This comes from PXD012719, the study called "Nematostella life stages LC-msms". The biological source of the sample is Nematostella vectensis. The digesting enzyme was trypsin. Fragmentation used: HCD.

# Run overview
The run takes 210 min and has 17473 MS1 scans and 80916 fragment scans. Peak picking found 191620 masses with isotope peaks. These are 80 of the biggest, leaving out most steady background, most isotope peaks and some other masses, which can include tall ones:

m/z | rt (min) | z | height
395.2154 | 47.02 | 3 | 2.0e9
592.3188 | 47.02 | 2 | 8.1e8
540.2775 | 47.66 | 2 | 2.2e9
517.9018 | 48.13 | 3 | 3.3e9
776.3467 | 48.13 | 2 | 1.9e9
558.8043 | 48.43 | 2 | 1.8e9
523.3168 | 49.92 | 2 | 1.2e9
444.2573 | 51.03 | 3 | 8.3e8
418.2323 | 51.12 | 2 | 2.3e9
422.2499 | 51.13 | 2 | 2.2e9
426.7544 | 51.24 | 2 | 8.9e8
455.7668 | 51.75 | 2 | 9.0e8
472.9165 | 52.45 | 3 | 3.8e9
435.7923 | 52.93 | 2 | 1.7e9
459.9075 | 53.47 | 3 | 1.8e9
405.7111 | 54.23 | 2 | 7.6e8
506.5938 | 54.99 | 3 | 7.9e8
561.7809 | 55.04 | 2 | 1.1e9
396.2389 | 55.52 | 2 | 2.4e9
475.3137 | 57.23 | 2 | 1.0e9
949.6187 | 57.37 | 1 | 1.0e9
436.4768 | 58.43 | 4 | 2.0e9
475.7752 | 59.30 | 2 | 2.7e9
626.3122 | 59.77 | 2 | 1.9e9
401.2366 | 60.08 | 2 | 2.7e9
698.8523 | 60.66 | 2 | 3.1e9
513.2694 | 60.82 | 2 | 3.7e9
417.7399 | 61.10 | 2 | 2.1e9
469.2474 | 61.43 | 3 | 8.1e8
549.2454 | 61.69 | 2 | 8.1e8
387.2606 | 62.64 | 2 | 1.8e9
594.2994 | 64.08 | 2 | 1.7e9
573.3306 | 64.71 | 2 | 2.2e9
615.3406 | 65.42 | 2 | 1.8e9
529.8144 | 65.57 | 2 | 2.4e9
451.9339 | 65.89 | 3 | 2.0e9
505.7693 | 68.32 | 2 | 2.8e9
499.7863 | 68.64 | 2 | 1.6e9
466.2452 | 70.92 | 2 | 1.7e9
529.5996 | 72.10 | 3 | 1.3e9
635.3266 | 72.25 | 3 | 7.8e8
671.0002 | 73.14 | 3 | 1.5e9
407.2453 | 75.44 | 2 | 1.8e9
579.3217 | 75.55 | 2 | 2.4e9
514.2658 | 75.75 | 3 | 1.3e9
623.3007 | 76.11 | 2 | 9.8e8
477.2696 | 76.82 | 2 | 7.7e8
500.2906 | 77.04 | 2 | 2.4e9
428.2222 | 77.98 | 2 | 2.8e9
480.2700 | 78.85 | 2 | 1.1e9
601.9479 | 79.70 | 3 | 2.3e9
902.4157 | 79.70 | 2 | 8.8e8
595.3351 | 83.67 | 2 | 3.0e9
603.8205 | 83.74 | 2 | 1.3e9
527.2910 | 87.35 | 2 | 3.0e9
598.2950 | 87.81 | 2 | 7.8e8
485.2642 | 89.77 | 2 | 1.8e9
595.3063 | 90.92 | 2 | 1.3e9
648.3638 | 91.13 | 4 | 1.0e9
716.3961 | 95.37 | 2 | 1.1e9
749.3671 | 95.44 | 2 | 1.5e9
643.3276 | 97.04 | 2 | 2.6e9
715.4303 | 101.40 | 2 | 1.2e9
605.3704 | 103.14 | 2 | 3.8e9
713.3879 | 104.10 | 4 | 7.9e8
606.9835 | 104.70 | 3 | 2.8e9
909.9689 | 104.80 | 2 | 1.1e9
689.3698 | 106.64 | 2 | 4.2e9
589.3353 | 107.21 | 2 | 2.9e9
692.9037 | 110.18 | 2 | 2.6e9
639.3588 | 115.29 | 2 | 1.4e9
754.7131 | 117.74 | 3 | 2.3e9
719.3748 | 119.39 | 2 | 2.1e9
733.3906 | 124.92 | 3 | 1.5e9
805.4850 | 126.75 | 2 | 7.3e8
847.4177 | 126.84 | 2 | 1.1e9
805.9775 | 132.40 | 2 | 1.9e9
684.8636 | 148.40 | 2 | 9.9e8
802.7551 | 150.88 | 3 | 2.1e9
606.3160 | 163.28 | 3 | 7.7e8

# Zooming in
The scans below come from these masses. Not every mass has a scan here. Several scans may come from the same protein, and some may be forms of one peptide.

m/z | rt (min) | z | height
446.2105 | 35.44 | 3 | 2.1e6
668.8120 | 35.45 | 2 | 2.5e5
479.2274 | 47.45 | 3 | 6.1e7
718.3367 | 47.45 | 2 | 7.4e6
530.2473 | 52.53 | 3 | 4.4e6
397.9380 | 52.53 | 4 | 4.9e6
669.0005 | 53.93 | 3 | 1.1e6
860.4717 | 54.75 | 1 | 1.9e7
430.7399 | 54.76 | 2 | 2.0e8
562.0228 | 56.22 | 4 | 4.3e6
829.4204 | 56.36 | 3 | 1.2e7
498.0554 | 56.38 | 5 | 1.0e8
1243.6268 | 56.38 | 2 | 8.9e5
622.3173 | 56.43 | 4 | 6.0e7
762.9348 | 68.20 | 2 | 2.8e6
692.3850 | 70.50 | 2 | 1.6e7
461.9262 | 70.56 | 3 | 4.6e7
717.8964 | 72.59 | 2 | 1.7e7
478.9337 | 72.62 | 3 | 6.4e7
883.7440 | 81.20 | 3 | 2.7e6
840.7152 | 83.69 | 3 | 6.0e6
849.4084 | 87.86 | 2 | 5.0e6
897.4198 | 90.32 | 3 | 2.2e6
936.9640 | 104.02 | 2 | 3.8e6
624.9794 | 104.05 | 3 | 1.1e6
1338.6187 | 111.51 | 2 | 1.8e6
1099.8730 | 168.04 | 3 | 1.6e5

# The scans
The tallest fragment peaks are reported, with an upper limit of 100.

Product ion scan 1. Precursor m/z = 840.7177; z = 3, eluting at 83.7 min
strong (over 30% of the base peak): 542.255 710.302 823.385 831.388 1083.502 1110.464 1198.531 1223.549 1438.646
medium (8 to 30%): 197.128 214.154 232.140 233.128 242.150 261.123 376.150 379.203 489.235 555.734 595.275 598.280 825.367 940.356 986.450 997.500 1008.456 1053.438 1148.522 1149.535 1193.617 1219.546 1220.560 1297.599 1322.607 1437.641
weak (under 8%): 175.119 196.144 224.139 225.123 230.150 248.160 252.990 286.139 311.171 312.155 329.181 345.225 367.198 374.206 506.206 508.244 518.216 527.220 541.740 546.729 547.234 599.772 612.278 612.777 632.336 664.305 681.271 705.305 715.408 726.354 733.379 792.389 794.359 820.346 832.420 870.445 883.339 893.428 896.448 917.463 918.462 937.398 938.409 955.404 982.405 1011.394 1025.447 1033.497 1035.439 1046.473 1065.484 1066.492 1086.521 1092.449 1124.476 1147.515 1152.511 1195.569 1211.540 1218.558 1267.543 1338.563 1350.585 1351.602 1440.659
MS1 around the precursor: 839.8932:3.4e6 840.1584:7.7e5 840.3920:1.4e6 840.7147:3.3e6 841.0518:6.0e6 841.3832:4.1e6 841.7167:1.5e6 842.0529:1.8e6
Marked peaks: {"y2 +TK": 248.160, "y3 +M": 379.203, "y4 +E": 508.244, "y5 +S": 595.275, "y6 +D": 710.302, "y7 +L": 823.385, "y8 +Y": 986.450, "y9 +P": 1083.502, "y9^2": 542.255, "y10 +D": 1198.531, "y10^2": 599.772, "y11 +V": 1297.599, "b3 +VAD": 286.139, "b7": 664.305, "b10 +C[+57.0215]GT": 982.405, "b11 +A": 1053.438, "b11^2": 527.220, "b12 +G": 1110.464, "b12^2": 555.734, "b13 +I": 1223.549, "b13^2": 612.278, "b14 +V": 1322.607, "b15 +D": 1437.641, "y2-18": 230.150, "y9-18": 1065.484, "b11-18": 1035.439, "b11-18^2": 518.216, "b12-18": 1092.449, "b12-18^2": 546.729, "a11": 1025.447, "internal-PY-28": 233.128, "internal-AGI": 242.150, "internal-PY": 261.123, "internal-VDP": 312.155, "internal-PYL": 374.206, "internal-DPY": 376.150, "internal-DPYL": 489.235, "internal-PYLDSE": 705.305, "b13^2 M+1": 612.777}
Sequence: VADGSPHC[+57.0215]GTAGIVDPYLDSEMTK, secure
Source protein: Amidohydrolase 3 domain-containing protein (NEMVEDRAFT_v1g202708, A7RVE1)

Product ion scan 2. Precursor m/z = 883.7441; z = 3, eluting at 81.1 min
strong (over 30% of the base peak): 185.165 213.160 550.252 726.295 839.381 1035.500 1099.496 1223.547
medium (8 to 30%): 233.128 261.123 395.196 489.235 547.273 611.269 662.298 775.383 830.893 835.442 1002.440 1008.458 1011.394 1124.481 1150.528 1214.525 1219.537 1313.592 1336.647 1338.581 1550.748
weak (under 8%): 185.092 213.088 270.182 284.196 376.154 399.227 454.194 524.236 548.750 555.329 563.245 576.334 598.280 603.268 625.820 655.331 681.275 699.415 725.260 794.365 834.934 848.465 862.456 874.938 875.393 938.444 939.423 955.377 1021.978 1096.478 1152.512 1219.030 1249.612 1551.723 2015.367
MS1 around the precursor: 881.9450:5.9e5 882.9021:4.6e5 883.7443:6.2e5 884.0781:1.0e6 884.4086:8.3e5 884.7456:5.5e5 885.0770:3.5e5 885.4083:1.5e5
Marked peaks: {"y3 +M[+15.9949]TK": 395.196, "y4 +E": 524.236, "y5 +S": 611.269, "y6 +D": 726.295, "y7 +L": 839.381, "y8 +Y": 1002.440, "y9 +P": 1099.496, "y9^2": 550.252, "y10 +D": 1214.525, "y11 +V": 1313.592, "y23^2": 1219.030, "b2 +LV": 213.160, "b3 +A": 284.196, "b4 +D": 399.227, "b13": 1223.547, "y5-64": 547.273, "y6-64": 662.298, "y7-64": 775.383, "y8-64": 938.444, "y9-64": 1035.500, "y10-64": 1150.528, "b13-18^2": 603.268, "a2": 185.165, "internal-SP": 185.092, "internal-DP": 213.088, "internal-PY-28": 233.128, "internal-PY": 261.123, "internal-GIV": 270.182, "internal-DPYL": 489.235, "y23^2 M+1": 1219.537}
Sequence: LVADGSPHC[+57.0215]GTAGIVDPYLDSEM[+15.9949]TK, secure
Source protein: Amidohydrolase 3 domain-containing protein (NEMVEDRAFT_v1g202708, A7RVE1)

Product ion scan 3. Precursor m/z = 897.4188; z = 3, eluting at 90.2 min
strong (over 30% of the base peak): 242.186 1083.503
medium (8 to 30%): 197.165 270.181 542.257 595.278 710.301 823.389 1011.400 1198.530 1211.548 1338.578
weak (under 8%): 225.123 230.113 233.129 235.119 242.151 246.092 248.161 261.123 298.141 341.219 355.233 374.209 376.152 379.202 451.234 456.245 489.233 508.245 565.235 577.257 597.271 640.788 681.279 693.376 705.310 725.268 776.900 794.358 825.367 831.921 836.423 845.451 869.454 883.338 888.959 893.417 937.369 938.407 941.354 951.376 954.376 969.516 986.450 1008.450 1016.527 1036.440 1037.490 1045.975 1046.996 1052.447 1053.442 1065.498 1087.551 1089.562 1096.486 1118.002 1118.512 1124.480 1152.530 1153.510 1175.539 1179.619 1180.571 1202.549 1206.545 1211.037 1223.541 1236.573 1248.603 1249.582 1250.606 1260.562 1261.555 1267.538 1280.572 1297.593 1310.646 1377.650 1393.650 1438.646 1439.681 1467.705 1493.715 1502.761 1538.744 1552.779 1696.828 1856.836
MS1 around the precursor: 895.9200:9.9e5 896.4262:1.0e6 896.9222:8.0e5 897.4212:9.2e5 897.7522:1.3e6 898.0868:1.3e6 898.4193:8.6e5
Compared with scan 1, this peptide measures about 170.10 Da heavier. The peaks in common include scan 1's y5, y6, y7, y8, y9, y9^2, y10 and y11. Shifted by that mass, divided by the ion's charge: scan 1's b3 to 456.245 (b4 here), b11 to 1223.541 (b12 here), b12 to 1280.572 (b13 here), b12^2 to 640.788 (b13^2 here), b13 to 1393.650 (b14 here).
Marked peaks: {"y2 +TK": 248.161, "y3 +M": 379.202, "y4 +E": 508.245, "y5 +S": 595.278, "y5^2": 298.141, "y6 +D": 710.301, "y7 +L": 823.389, "y8 +Y": 986.450, "y9 +P": 1083.503, "y9^2": 542.257, "y10 +D": 1198.530, "y11 +V": 1297.593, "y13 +GI": 1467.705, "y14 +A": 1538.744, "y16 +GT": 1696.828, "y17 +C[+57.0215]": 1856.836, "y19^2 +PH": 1045.975, "y21^2 +GS": 1118.002, "y22^2 +D": 1175.539, "y23^2 +A": 1211.037, "y24^2 +V": 1260.562, "b2 +[+57.0215]-LV": 270.181, "b3 +A": 341.219, "b4 +D": 456.245, "b12": 1223.541, "b13 +G": 1280.572, "b13^2": 640.788, "b14 +I": 1393.650, "y5-18": 577.257, "y9-18": 1065.498, "a2": 242.186, "internal-GTA": 230.113, "internal-PY-28": 233.129, "internal-PH": 235.119, "internal-AGI": 242.151, "internal-PY": 261.123, "internal-PYL": 374.209, "internal-DPY": 376.152, "internal-DPYL": 489.233, "internal-PYLDSE": 705.310, "y23^2 M+1": 1211.548}
Sequence: [+57.0215]-LVADGSPHC[+57.0215]GTAGIVDPYLDSEMTK, probable
Source protein: Amidohydrolase 3 domain-containing protein (NEMVEDRAFT_v1g202708, A7RVE1)

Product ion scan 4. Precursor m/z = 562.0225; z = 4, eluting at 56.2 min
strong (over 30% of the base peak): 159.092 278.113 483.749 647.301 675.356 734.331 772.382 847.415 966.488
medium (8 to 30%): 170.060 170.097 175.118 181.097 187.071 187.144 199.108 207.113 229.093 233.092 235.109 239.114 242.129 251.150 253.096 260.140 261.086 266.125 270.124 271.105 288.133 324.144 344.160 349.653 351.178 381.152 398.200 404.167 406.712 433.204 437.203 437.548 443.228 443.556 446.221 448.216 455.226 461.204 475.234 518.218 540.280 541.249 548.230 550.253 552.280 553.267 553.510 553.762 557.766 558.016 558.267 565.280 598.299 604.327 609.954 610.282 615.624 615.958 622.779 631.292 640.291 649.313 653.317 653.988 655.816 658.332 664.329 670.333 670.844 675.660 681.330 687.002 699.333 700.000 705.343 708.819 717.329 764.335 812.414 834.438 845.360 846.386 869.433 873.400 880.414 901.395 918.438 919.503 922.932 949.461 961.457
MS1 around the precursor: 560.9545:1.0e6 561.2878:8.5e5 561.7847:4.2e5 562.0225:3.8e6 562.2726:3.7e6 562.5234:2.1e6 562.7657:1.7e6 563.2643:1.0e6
Marked peaks: {"y4": 448.216, "y5 +R": 604.327, "y6 +A": 675.356, "y7 +H": 812.414, "y7^2": 406.712, "y8 +G": 869.433, "y9 +P": 966.488, "y9^2": 483.749, "y10^2 +Y": 565.280, "y12^2 +PT": 664.329, "y12^3": 443.228, "y16^2": 922.932, "y16^3": 615.624, "y17^3 +I": 653.317, "y18^3 +T": 687.002, "b2 +WT": 288.133, "b10^2": 640.291, "b12^2 +PG": 717.329, "b17^3": 681.330, "y2-17": 187.071, "y6-17": 658.332, "y7-17^2": 398.200, "y9-17": 949.461, "y9-17^2": 475.234, "y12-17^2": 655.816, "b2-18": 270.124, "b5-17": 649.313, "b6-17": 764.335, "b7-17": 901.395, "b9-17^2": 550.253, "b10-18^2": 631.292, "b12-17^2": 708.819, "a2": 260.140, "precursor-17^4": 557.766, "internal-GHA": 266.125, "internal-HQD": 381.152, "W immonium": 159.092, "precursor-17^4 M+1": 558.016, "precursor-17^4 M+2": 558.267, "y16^3 M+1": 615.958}
Sequence: WTIHQDHPTYPGHARPFAN, secure
Source protein: Amidohydrolase 3 domain-containing protein (NEMVEDRAFT_v1g202708, A7RVE1)

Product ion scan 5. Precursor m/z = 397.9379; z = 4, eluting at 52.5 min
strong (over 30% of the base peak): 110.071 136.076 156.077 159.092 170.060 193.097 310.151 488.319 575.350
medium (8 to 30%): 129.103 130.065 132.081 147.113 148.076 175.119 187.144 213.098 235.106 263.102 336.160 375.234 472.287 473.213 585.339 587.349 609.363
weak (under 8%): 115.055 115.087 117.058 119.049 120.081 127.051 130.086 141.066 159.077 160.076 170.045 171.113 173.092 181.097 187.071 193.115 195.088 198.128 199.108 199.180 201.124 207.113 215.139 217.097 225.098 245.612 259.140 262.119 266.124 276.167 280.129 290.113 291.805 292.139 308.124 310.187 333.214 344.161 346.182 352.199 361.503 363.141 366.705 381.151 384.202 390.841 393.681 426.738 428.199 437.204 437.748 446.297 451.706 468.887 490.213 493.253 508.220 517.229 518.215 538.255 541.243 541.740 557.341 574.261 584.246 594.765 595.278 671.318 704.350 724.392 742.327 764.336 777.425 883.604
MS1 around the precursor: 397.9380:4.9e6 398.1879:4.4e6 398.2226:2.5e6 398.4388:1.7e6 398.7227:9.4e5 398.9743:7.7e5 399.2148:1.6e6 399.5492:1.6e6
Compared with scan 4, this peptide measures about 656.34 Da lighter. Moved by the same mass, divided by the ion's charge: that scan's y7 to 156.077 (y1 here), y8 to 213.098 (y2 here), y9 to 310.151 (y3 here), y12^2 to 336.160 (y6^2 here), y16^2 to 594.765 (y10^2 here).
Marked peaks: {"y1 +H": 156.077, "y2 +G": 213.098, "y3 +P": 310.151, "y4 +Y": 473.213, "y5 +T": 574.261, "y6 +P": 671.318, "y6^2": 336.160, "y10^2": 594.765, "y2-18": 195.088, "y3-18": 292.139, "y9-18^2": 517.229, "b6-17": 764.336, "precursor-17^4": 393.681, "internal-TIH": 352.199, "internal-HQD": 381.151, "H immonium": 110.071, "Y immonium": 136.076, "W immonium": 159.092}
Sequence: WTIHQDHPTYPGH, secure
Source protein: Amidohydrolase 3 domain-containing protein (NEMVEDRAFT_v1g202708, A7RVE1)

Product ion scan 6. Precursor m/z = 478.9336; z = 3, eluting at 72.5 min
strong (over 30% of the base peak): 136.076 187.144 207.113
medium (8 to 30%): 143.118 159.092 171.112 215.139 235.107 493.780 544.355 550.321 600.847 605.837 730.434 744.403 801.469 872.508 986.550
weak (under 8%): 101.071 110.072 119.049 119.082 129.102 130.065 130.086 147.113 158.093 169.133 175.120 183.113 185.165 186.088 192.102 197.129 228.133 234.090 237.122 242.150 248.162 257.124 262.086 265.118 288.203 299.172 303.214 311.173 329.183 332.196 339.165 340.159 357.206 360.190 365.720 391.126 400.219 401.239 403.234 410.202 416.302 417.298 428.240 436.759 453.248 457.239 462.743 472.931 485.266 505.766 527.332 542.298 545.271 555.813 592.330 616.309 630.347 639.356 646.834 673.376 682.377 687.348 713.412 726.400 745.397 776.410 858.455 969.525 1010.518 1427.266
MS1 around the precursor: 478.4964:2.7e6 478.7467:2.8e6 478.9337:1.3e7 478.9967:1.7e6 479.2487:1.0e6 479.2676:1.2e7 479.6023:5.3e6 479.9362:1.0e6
Marked peaks: {"y1 +K": 147.113, "y2 +R": 303.214, "y3 +L": 416.302, "y4 +Q": 544.355, "y5 +W": 730.434, "y5^2": 365.720, "y6 +A": 801.469, "y6^2": 401.239, "y7 +A": 872.508, "y7^2": 436.759, "y8 +N": 986.550, "y8^2": 493.780, "y9^2 +I": 550.321, "y10^2 +T": 600.847, "y11^2 +Y": 682.377, "b2 +AY": 235.107, "y1-18": 129.102, "y1-17": 130.086, "y4-17": 527.332, "y5-17": 713.412, "y5-17^2": 357.206, "y7-17^2": 428.240, "y8-17": 969.525, "y8-17^2": 485.266, "y10-17^2": 592.330, "y11-18^2": 673.376, "b5-18": 545.271, "b6-18": 616.309, "b7-18": 687.348, "a2": 207.113, "precursor-18^3": 472.931, "internal-NA-28": 158.093, "internal-NA": 186.088, "internal-TI-28": 187.144, "internal-TI-18": 197.129, "internal-TI": 215.139, "internal-IN": 228.133, "internal-YT-28": 237.122, "internal-QL": 242.150, "internal-NAA": 257.124, "internal-YT": 265.118, "internal-INA": 299.172, "internal-TIN-18": 311.173, "internal-TIN": 329.183, "internal-TINA": 400.219, "Q immonium": 101.071, "Y immonium": 136.076, "W immonium": 159.092}
Sequence: AYTINAAWQLRK, secure
Source protein: Amidohydrolase 3 domain-containing protein (NEMVEDRAFT_v1g202708, A7RVE1)

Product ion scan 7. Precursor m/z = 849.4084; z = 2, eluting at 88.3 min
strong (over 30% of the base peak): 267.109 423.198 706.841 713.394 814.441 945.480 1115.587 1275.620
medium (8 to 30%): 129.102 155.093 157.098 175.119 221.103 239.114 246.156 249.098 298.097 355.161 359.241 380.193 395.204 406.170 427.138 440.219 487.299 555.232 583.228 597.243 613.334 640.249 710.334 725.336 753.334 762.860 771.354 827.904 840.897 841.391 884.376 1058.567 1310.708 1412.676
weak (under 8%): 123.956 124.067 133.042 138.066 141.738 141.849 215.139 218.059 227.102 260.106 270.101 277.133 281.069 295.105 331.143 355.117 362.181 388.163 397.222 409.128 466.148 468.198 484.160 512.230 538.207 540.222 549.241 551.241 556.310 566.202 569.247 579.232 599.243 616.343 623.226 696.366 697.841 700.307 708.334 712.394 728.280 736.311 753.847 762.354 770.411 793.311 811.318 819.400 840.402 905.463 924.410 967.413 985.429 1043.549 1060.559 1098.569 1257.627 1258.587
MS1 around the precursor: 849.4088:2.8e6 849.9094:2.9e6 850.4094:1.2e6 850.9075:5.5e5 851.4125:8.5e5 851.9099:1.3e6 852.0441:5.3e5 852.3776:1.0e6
Marked peaks: {"y1 +R": 175.119, "y2 +A": 246.156, "y3 +I": 359.241, "y4 +Q": 487.299, "y5 +E": 616.343, "y6 +P": 713.394, "y7 +T": 814.441, "y8 +M": 945.480, "y9 +L": 1058.567, "y10 +G": 1115.587, "y11 +C[+57.0215]": 1275.620, "y12 +H": 1412.676, "y12^2": 706.841, "b1 +[+43.0058]-I": 157.098, "b3 +EH": 423.198, "b4 +C[+57.0215]": 583.228, "b5 +G": 640.249, "b6 +L": 753.334, "b7 +M": 884.376, "b8 +T": 985.429, "b13^2": 762.354, "y6-17": 696.366, "y10-17": 1098.569, "y11-17": 1258.587, "y12-18^2": 697.841, "b8-18": 967.413, "a1": 129.102, "a3": 395.204, "a4": 555.232, "a6": 725.336, "precursor-18^2": 840.402, "precursor-17^2": 840.897, "internal-C[+57.0215]G": 218.059, "internal-PE": 227.102, "internal-EH-28": 239.114, "internal-EH-18": 249.098, "internal-EH": 267.109, "internal-HC[+57.0215]-28": 270.101, "internal-HC[+57.0215]": 298.097, "internal-C[+57.0215]GL": 331.143, "internal-HC[+57.0215]G": 355.117, "internal-PEQ": 355.161, "internal-EHC[+57.0215]-18": 409.128, "internal-EHC[+57.0215]": 427.138, "internal-EHC[+57.0215]G": 484.160, "C(cam) immonium": 133.042, "b13^2 M+1": 762.860, "precursor-17^2 M+1": 841.391}
Sequence: [+43.0058]-IEHC[+57.0215]GLMTPEQIAR, probable
Source protein: Amidohydrolase 3 domain-containing protein (NEMVEDRAFT_v1g202708, A7RVE1)

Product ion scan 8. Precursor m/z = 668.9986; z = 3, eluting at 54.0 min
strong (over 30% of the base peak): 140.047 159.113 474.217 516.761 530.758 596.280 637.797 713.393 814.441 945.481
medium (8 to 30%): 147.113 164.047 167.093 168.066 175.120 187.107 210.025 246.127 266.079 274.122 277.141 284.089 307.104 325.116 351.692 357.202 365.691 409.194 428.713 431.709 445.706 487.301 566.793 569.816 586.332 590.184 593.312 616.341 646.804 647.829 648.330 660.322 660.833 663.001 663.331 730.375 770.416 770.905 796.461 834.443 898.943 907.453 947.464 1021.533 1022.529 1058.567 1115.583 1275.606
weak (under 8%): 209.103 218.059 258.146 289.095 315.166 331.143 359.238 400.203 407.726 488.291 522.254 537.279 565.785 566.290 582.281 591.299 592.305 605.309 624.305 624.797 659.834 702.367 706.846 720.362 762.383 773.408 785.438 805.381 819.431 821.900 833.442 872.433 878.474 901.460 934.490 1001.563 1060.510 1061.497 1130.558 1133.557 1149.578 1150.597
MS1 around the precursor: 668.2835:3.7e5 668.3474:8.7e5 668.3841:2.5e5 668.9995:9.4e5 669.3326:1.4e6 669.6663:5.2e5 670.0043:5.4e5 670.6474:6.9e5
Marked peaks: {"y1 +R": 175.120, "y3 +IA": 359.238, "y4 +Q": 487.301, "y5 +E": 616.341, "y6 +P": 713.393, "y6^2": 357.202, "y7 +T": 814.441, "y7^2": 407.726, "y8 +M": 945.481, "y9 +L": 1058.567, "y10 +G": 1115.583, "y11 +C[+57.0215]": 1275.606, "y12^2 +H": 706.846, "b4": 593.312, "b5 +H": 730.375, "b5^2": 365.691, "b6^2 +C[+57.0215]": 445.706, "b7^2 +G": 474.217, "b8 +L": 1060.510, "b8^2": 530.758, "b9^2 +M": 596.280, "b10^2 +T": 646.804, "b2-17": 277.141, "b10-18^2": 637.797, "precursor-18^3": 663.001, "precursor-17^3": 663.331, "internal-C[+57.0215]G": 218.059, "internal-C[+57.0215]GL": 331.143}
Sequence: HRIE[+57.0215]HC[+57.0215]GLMTPEQIAR, uncertain; or H[+57.0215]RIEHC[+57.0215]GLMTPEQIAR, outside chance; or [+57.0215]-HRIEHC[+57.0215]GLMTPEQIAR, outside chance
Localization is not certain.
Source protein: Amidohydrolase 3 domain-containing protein (NEMVEDRAFT_v1g202708, A7RVE1), if the peptide is right

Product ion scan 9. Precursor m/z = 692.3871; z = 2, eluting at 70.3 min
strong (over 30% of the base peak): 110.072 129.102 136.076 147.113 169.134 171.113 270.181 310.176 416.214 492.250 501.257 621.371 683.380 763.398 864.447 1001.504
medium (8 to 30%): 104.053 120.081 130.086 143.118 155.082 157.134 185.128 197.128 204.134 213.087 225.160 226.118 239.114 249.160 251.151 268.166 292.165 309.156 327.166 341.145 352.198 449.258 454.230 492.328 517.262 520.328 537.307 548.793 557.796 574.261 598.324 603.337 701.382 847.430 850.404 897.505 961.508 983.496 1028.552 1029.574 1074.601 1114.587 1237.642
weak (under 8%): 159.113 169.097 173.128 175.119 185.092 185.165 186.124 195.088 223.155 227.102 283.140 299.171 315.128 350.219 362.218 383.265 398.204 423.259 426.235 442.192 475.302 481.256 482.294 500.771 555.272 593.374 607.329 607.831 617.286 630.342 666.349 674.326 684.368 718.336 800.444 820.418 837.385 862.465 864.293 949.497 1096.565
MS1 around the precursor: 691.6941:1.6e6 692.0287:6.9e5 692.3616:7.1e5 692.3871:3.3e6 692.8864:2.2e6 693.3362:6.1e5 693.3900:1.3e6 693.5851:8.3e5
Marked peaks: {"y1 +K": 147.113, "y2 +Y": 310.176, "y3 +L": 423.259, "y4 +N": 537.307, "y5 +E": 666.349, "y6 +P": 763.398, "y7 +T": 864.447, "y8 +H": 1001.504, "y8^2": 501.257, "y9 +L": 1114.587, "y9^2": 557.796, "y10^2 +V": 607.329, "b2 +GL": 171.113, "b3 +V": 270.181, "b4 +L": 383.265, "b5 +H": 520.328, "b6 +T": 621.371, "b9 +PEN": 961.508, "b9^2": 481.256, "b10 +L": 1074.601, "b11 +Y": 1237.642, "y1-18": 129.102, "y1-17": 130.086, "y2-18": 292.165, "y8-18": 983.496, "y8-18^2": 492.250, "y9-18": 1096.565, "y9-18^2": 548.793, "y10-18^2": 598.324, "a2": 143.118, "a5": 492.328, "a6": 593.374, "precursor-18^2": 683.380, "internal-LH-28": 223.155, "internal-PE": 227.102, "internal-HT": 239.114, "internal-LH": 251.151, "internal-PEN": 341.145, "internal-VLH": 350.219, "internal-LHT": 352.198, "internal-TPEN": 442.192, "internal-PENL": 454.230, "H immonium": 110.072, "Y immonium": 136.076, "y10^2 M+1": 607.831}
Sequence: GLVLHTPENLYK, secure
Source protein: Amidohydrolase 3 domain-containing protein (NEMVEDRAFT_v1g202708, A7RVE1)

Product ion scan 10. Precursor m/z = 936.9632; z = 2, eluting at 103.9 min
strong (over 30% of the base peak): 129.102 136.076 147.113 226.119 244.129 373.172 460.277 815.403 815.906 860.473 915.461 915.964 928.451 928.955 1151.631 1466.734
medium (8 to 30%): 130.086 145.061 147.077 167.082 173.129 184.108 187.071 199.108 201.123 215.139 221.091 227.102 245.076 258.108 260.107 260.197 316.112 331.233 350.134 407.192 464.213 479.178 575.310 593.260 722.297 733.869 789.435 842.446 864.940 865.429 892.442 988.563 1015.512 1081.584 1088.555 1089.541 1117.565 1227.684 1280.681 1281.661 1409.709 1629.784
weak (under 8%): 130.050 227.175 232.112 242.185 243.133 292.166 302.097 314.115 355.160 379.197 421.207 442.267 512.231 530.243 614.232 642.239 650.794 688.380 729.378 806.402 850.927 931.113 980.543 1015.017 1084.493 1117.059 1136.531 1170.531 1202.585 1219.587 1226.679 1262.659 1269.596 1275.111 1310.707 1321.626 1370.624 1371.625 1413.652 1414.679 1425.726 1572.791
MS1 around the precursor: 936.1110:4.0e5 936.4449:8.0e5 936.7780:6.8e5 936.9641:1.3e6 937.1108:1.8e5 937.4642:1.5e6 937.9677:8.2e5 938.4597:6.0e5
Marked peaks: {"y1 +K": 147.113, "y2 +L": 260.197, "y3 +A": 331.233, "y4 +E": 460.277, "y5 +D": 575.310, "y6 +L": 688.380, "y7 +T": 789.435, "y8 +A": 860.473, "y9 +K": 988.563, "y10 +Y": 1151.631, "y11 +E": 1280.681, "y12 +E": 1409.709, "y13 +G": 1466.734, "y13^2": 733.869, "y14 +Y": 1629.784, "y14^2": 815.403, "y15^2 +V": 864.940, "b1 +[+43.0058]-T": 145.061, "b2 +V": 244.129, "b3 +Y": 407.192, "b4 +G": 464.213, "b5 +E": 593.260, "b6 +E": 722.297, "b9 +YKA": 1084.493, "b12 +TLD": 1413.652, "y1-18": 129.102, "y1-17": 130.086, "y2-18": 242.185, "y4-18": 442.267, "y11-18": 1262.659, "y14-18^2": 806.402, "b2-18": 226.119, "a3": 379.197, "precursor-17^2": 928.451, "internal-GE": 187.071, "internal-TL": 215.139, "internal-YG": 221.091, "internal-DE": 245.076, "internal-YK": 292.166, "internal-GEE": 316.112, "internal-YGE": 350.134, "internal-EYK": 421.207, "internal-YGEE": 479.178, "Y immonium": 136.076, "y14^2 M+1": 815.906, "precursor-17^2 M+1": 928.955}
Sequence: [+43.0058]-TVYGEEYKATLDEALK, probable
Source protein: Amidohydrolase 3 domain-containing protein (NEMVEDRAFT_v1g202708, A7RVE1)

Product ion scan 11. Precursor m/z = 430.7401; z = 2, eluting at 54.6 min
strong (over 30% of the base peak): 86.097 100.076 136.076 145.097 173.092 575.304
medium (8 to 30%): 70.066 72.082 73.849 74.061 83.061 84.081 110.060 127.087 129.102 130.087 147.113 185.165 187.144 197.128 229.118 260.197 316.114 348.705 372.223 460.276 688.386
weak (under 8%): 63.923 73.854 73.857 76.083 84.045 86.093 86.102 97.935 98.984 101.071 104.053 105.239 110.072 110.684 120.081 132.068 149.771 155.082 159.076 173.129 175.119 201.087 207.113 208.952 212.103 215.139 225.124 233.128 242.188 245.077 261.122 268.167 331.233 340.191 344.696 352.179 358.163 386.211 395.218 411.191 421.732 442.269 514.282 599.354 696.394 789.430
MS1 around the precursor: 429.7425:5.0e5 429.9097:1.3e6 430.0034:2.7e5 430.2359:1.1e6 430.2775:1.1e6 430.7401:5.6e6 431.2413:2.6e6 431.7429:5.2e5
Against scan 10, the neutral mass is about 1012.45 Da lighter. The peaks in common include that scan's y1, y2, y3, y4, y5, y6 and y7.
Marked peaks: {"y1 +K": 147.113, "y2 +L": 260.197, "y3 +A": 331.233, "y4 +E": 460.276, "y5 +D": 575.304, "y6 +L": 688.386, "y6^2": 344.696, "y7 +T": 789.430, "y7^2": 395.218, "b2 +AT": 173.092, "y1-18": 129.102, "y1-17": 130.087, "y2-18": 242.188, "y4-18": 442.269, "y7-18^2": 386.211, "b2-18": 155.082, "b3-18": 268.167, "a2": 145.097, "precursor-18^2": 421.732, "internal-TL-28": 187.144, "internal-TL-18": 197.128, "internal-EA": 201.087, "internal-TL": 215.139, "internal-LD": 229.118, "internal-DE": 245.077, "internal-DEA": 316.114, "internal-LDE": 358.163, "T immonium": 74.061, "E-18 immonium": 84.045, "K-17 immonium": 84.081, "L/I immonium": 86.097}
Sequence: ATLDEALK, secure
Source protein: Amidohydrolase 3 domain-containing protein (NEMVEDRAFT_v1g202708, A7RVE1)

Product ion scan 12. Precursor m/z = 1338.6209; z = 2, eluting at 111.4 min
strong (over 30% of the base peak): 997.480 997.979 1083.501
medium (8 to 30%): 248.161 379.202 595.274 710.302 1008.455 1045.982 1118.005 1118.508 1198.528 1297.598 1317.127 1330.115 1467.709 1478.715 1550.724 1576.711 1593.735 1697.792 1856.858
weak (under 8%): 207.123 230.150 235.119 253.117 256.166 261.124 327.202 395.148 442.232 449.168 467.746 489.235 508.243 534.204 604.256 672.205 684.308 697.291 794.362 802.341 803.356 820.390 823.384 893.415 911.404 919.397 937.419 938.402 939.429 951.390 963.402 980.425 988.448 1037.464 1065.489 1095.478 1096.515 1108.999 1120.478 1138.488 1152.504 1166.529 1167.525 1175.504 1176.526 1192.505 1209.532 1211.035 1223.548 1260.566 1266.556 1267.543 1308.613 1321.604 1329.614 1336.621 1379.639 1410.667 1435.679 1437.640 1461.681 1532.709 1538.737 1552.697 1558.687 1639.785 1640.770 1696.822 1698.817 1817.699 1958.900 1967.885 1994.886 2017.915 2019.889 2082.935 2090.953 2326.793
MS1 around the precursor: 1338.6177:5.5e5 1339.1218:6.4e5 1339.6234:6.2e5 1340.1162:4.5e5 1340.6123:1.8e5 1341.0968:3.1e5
Relative to scan 3, the neutral mass is about 14.01 Da lighter. Shared peaks include scan 3's y13, y14, y16, y17, y19^2, y21^2, y23^2 and y24^2. Shifted by that mass: that scan's b3 to 327.202, b4 to 442.232, b12 to 1209.532, b13 to 1266.556, b14 to 1379.639.
Marked peaks: {"y2 +TK": 248.161, "y3 +M": 379.202, "y4 +E": 508.243, "y5 +S": 595.274, "y6 +D": 710.302, "y7 +L": 823.384, "y9 +PY": 1083.501, "y10 +D": 1198.528, "y11 +V": 1297.598, "y12 +I": 1410.667, "y13 +G": 1467.709, "y14 +A": 1538.737, "y15 +T": 1639.785, "y16 +G": 1696.822, "y17 +C[+57.0215]": 1856.858, "y19 +PH": 2090.953, "y19^2": 1045.982, "y21^2 +GS": 1118.005, "y22^2 +D": 1175.504, "y23^2 +A": 1211.035, "y24^2 +V": 1260.566, "b2 +[+43.0058]-LV": 256.166, "b3 +A": 327.202, "b4 +D": 442.232, "b8": 820.390, "b9 +C[+57.0215]": 980.425, "b11 +GT": 1138.488, "b12 +A": 1209.532, "b13 +G": 1266.556, "b14 +I": 1379.639, "b15 +V": 1478.715, "b16 +D": 1593.735, "y2-18": 230.150, "y9-18": 1065.489, "y18-18^2": 988.448, "y21-18^2": 1108.999, "y22-18^2": 1166.529, "b11-18": 1120.478, "precursor-18^2": 1329.614, "precursor-17^2": 1330.115, "internal-PH-28": 207.123, "internal-PH": 235.119, "internal-PY": 261.124, "internal-PHC[+57.0215]": 395.148, "internal-SEMT": 449.168, "internal-DPYL": 489.235, "y21^2 M+1": 1118.508}
Sequence: [+43.0058]-LVADGSPHC[+57.0215]GTAGIVDPYLDSEMTK, favoured
Source protein: Amidohydrolase 3 domain-containing protein (NEMVEDRAFT_v1g202708, A7RVE1), if the peptide is right

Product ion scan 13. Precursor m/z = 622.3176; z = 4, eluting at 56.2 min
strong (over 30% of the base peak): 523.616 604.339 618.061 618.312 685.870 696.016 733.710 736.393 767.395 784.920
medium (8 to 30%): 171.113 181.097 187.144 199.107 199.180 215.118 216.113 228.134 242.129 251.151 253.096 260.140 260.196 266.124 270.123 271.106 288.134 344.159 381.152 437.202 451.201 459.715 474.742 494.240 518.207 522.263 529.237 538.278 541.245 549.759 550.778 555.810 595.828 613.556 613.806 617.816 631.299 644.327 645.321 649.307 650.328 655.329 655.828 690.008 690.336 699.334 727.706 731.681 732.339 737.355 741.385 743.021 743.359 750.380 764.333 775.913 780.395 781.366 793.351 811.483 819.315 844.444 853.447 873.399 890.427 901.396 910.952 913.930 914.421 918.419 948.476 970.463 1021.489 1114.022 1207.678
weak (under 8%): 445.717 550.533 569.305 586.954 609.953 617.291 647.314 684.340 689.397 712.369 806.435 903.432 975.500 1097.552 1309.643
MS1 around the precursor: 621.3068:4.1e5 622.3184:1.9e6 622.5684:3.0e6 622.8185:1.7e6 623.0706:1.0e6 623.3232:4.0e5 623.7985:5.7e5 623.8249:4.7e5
Relative to scan 4, this peptide measures about 241.18 Da heavier. The peaks in common include scan 4's b2. Moved by the same mass, divided by the ion's charge: scan 4's y4 to 689.397 (y6 here), y9 to 1207.678 (y11 here), y9^2 to 604.339 (y11^2 here), y10^2 to 685.870 (y12^2 here), y12^2 to 784.920 (y14^2 here).
Marked peaks: {"y2 +IK": 260.196, "y6": 689.397, "y10^2": 555.810, "y11 +P": 1207.678, "y11^2": 604.339, "y12^2 +Y": 685.870, "y13^2 +T": 736.393, "y14^2 +P": 784.920, "y14^3": 523.616, "y15^2 +H": 853.447, "y15^3": 569.305, "y16^2 +D": 910.952, "y17^3 +Q": 650.328, "y18^3 +H": 696.016, "y18^4": 522.263, "y19^3 +I": 733.710, "y19^4": 550.533, "y20^3 +T": 767.395, "b2 +WT": 288.134, "b4 +IH": 538.278, "b6 +QD": 781.366, "b7 +H": 918.419, "b7^2": 459.715, "b17^2": 1021.489, "b19^2 +AN": 1114.022, "b19^3": 743.021, "y11-17^2": 595.828, "y14-18^2": 775.913, "y15-18^2": 844.444, "b2-18": 270.123, "b5-17": 649.307, "b6-17": 764.333, "b7-17": 901.396, "b7-17^2": 451.201, "b9-18^2": 549.759, "b10-18^2": 631.299, "b15-18^2": 890.427, "a2": 260.140, "precursor-18^4": 617.816, "precursor-17^4": 618.061, "internal-PT-28": 171.113, "internal-PT-18": 181.097, "internal-PT": 199.107, "internal-NI": 228.134, "internal-IH": 251.151, "internal-HQ": 266.124, "internal-HQD": 381.152, "internal-HQDH": 518.207, "y19^4 M+1": 550.778, "precursor-17^4 M+1": 618.312, "b19^3 M+1": 743.359}
Sequence: WTIHQDHPTYPGHARPFANIK, secure
Source protein: Amidohydrolase 3 domain-containing protein (NEMVEDRAFT_v1g202708, A7RVE1)

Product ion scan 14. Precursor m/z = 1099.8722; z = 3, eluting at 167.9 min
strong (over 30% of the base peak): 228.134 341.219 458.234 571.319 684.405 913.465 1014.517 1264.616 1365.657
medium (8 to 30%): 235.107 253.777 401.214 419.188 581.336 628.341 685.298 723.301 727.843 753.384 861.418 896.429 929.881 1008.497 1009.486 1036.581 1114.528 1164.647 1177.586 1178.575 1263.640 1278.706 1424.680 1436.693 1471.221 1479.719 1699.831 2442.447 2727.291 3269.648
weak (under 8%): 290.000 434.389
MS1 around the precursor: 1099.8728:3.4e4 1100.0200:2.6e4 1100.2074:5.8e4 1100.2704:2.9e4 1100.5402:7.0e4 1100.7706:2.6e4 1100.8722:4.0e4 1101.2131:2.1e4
Marked peaks: {"y3 +PER": 401.214, "y4 +G": 458.234, "y5 +L": 571.319, "y6 +I": 684.405, "y8 +ND": 913.465, "y9 +T": 1014.517, "y10 +Y": 1177.586, "y11 +S": 1264.616, "y12 +T": 1365.657, "y13 +A": 1436.693, "b2 +LN": 228.134, "b3 +I": 341.219, "b23": 2727.291, "y20-18^2": 1178.575, "b17-18^2": 1008.497, "internal-SF": 235.107}
Sequence: LNIAMSFFVDHLYFYATSYTNDILGPER, probable
Source protein: Amidohydrolase 3 domain-containing protein (NEMVEDRAFT_v1g202708, A7RVE1)

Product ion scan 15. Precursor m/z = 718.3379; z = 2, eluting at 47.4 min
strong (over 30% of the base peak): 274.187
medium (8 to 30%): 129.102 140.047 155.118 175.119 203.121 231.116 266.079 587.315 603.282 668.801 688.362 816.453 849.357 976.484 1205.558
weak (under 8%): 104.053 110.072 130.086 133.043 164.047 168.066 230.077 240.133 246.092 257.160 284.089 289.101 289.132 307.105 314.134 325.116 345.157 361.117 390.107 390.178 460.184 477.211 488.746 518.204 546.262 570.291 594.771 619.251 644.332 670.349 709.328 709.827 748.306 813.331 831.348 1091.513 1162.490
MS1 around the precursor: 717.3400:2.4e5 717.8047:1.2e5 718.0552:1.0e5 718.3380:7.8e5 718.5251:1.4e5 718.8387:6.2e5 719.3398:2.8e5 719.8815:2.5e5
Marked peaks: {"y1 +R": 175.119, "y2 +V": 274.187, "y5 +PTD": 587.315, "y6 +T": 688.362, "y7 +K": 816.453, "y8 +C[+57.0215]": 976.484, "y8^2": 488.746, "y9 +D": 1091.513, "y9^2": 546.262, "y10 +N": 1205.558, "y10^2": 603.282, "y11^2 +M": 668.801, "b2 +VM": 231.116, "b3 +N": 345.157, "b4 +D": 460.184, "b6 +C[+57.0215]K": 748.306, "b7 +T": 849.357, "b10 +PTD": 1162.490, "y2-17": 257.160, "y5-17": 570.291, "y6-18": 670.349, "y10-17^2": 594.771, "b7-18": 831.348, "a2": 203.121, "precursor-18^2": 709.328, "precursor-17^2": 709.827, "internal-ND": 230.077, "internal-MN": 246.092, "internal-C[+57.0215]K": 289.132, "internal-PTD": 314.134, "internal-MND": 361.117, "internal-NDC[+57.0215]": 390.107, "internal-C[+57.0215]KT": 390.178, "internal-NDC[+57.0215]K": 518.204, "M immonium": 104.053, "C(cam) immonium": 133.043}
Sequence: VMNDC[+57.0215]KTPTDVR, secure
Source protein: Amidohydrolase 3 domain-containing protein (NEMVEDRAFT_v1g202708, A7RVE1)

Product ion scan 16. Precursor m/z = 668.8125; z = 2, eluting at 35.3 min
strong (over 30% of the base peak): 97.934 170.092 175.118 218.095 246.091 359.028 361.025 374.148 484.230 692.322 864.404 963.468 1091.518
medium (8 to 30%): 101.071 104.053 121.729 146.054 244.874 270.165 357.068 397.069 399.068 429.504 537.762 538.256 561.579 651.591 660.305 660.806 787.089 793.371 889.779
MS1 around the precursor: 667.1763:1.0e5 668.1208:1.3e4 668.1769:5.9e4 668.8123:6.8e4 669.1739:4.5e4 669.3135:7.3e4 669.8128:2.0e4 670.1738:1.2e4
Marked peaks: {"y1 +R": 175.118, "y4 +HGD": 484.230, "y6 +HA": 692.322, "y7 +T": 793.371, "y8 +A": 864.404, "y9 +V": 963.468, "y10 +Q": 1091.518, "b2 +NM": 246.091, "b3 +Q": 374.148, "y10-17^2": 537.762, "a2": 218.095, "precursor-17^2": 660.305, "Q immonium": 101.071, "M immonium": 104.053, "precursor-17^2 M+1": 660.806}
Sequence: NMQVATHAHGDR, secure
Source protein: Amidohydrolase 3 domain-containing protein (NEMVEDRAFT_v1g202708, A7RVE1)

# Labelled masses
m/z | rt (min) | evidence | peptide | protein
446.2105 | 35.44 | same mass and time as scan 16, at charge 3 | NMQVATHAHGDR | Amidohydrolase 3 domain-containing protein (A7RVE1)
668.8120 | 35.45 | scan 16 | NMQVATHAHGDR | Amidohydrolase 3 domain-containing protein (A7RVE1)
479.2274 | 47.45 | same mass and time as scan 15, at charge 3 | VMNDC[+57.0215]KTPTDVR | Amidohydrolase 3 domain-containing protein (A7RVE1)
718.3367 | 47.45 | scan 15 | VMNDC[+57.0215]KTPTDVR | Amidohydrolase 3 domain-containing protein (A7RVE1)
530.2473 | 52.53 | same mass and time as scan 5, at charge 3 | WTIHQDHPTYPGH | Amidohydrolase 3 domain-containing protein (A7RVE1)
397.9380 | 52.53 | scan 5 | WTIHQDHPTYPGH | Amidohydrolase 3 domain-containing protein (A7RVE1)
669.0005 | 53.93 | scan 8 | HRIE[+57.0215]HC[+57.0215]GLMTPEQIAR (only a guess) | Amidohydrolase 3 domain-containing protein (A7RVE1), if the peptide is right
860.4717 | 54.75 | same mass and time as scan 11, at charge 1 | ATLDEALK | Amidohydrolase 3 domain-containing protein (A7RVE1)
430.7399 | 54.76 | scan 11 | ATLDEALK | Amidohydrolase 3 domain-containing protein (A7RVE1)
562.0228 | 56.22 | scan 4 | WTIHQDHPTYPGHARPFAN | Amidohydrolase 3 domain-containing protein (A7RVE1)
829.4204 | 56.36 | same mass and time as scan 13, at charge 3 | WTIHQDHPTYPGHARPFANIK | Amidohydrolase 3 domain-containing protein (A7RVE1)
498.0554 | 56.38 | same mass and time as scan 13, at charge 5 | WTIHQDHPTYPGHARPFANIK | Amidohydrolase 3 domain-containing protein (A7RVE1)
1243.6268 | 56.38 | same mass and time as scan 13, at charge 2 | WTIHQDHPTYPGHARPFANIK | Amidohydrolase 3 domain-containing protein (A7RVE1)
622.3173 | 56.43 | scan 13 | WTIHQDHPTYPGHARPFANIK | Amidohydrolase 3 domain-containing protein (A7RVE1)
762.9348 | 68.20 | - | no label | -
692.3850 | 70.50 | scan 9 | GLVLHTPENLYK | Amidohydrolase 3 domain-containing protein (A7RVE1)
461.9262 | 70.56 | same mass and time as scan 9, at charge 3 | GLVLHTPENLYK | Amidohydrolase 3 domain-containing protein (A7RVE1)
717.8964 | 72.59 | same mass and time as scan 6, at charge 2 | AYTINAAWQLRK | Amidohydrolase 3 domain-containing protein (A7RVE1)
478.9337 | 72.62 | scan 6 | AYTINAAWQLRK | Amidohydrolase 3 domain-containing protein (A7RVE1)
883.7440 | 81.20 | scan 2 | LVADGSPHC[+57.0215]GTAGIVDPYLDSEM[+15.9949]TK | Amidohydrolase 3 domain-containing protein (A7RVE1)
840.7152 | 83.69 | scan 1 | VADGSPHC[+57.0215]GTAGIVDPYLDSEMTK | Amidohydrolase 3 domain-containing protein (A7RVE1)
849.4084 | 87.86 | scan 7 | [+43.0058]-IEHC[+57.0215]GLMTPEQIAR | Amidohydrolase 3 domain-containing protein (A7RVE1)
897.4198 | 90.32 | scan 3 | [+57.0215]-LVADGSPHC[+57.0215]GTAGIVDPYLDSEMTK | Amidohydrolase 3 domain-containing protein (A7RVE1)
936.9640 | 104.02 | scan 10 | [+43.0058]-TVYGEEYKATLDEALK | Amidohydrolase 3 domain-containing protein (A7RVE1)
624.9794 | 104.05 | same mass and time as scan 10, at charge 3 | [+43.0058]-TVYGEEYKATLDEALK | Amidohydrolase 3 domain-containing protein (A7RVE1)
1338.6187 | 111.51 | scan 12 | [+43.0058]-LVADGSPHC[+57.0215]GTAGIVDPYLDSEMTK (uncertain) | Amidohydrolase 3 domain-containing protein (A7RVE1), if the peptide is right
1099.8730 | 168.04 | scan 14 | LNIAMSFFVDHLYFYATSYTNDILGPER | Amidohydrolase 3 domain-containing protein (A7RVE1)

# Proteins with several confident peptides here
- Scans 1, 2, 3, 4, 5, 6, 7, 9, 10, 11, 13, 14, 15 and 16: 13 peptides of Amidohydrolase 3 domain-containing protein (NEMVEDRAFT_v1g202708, A7RVE1). These scans cover residues 295-319, 330-341, 350-361, 373-384, 387-400, 404-431, 448-468 and 481-508 of its 572 residues. Scans 8 and 12 may belong here too.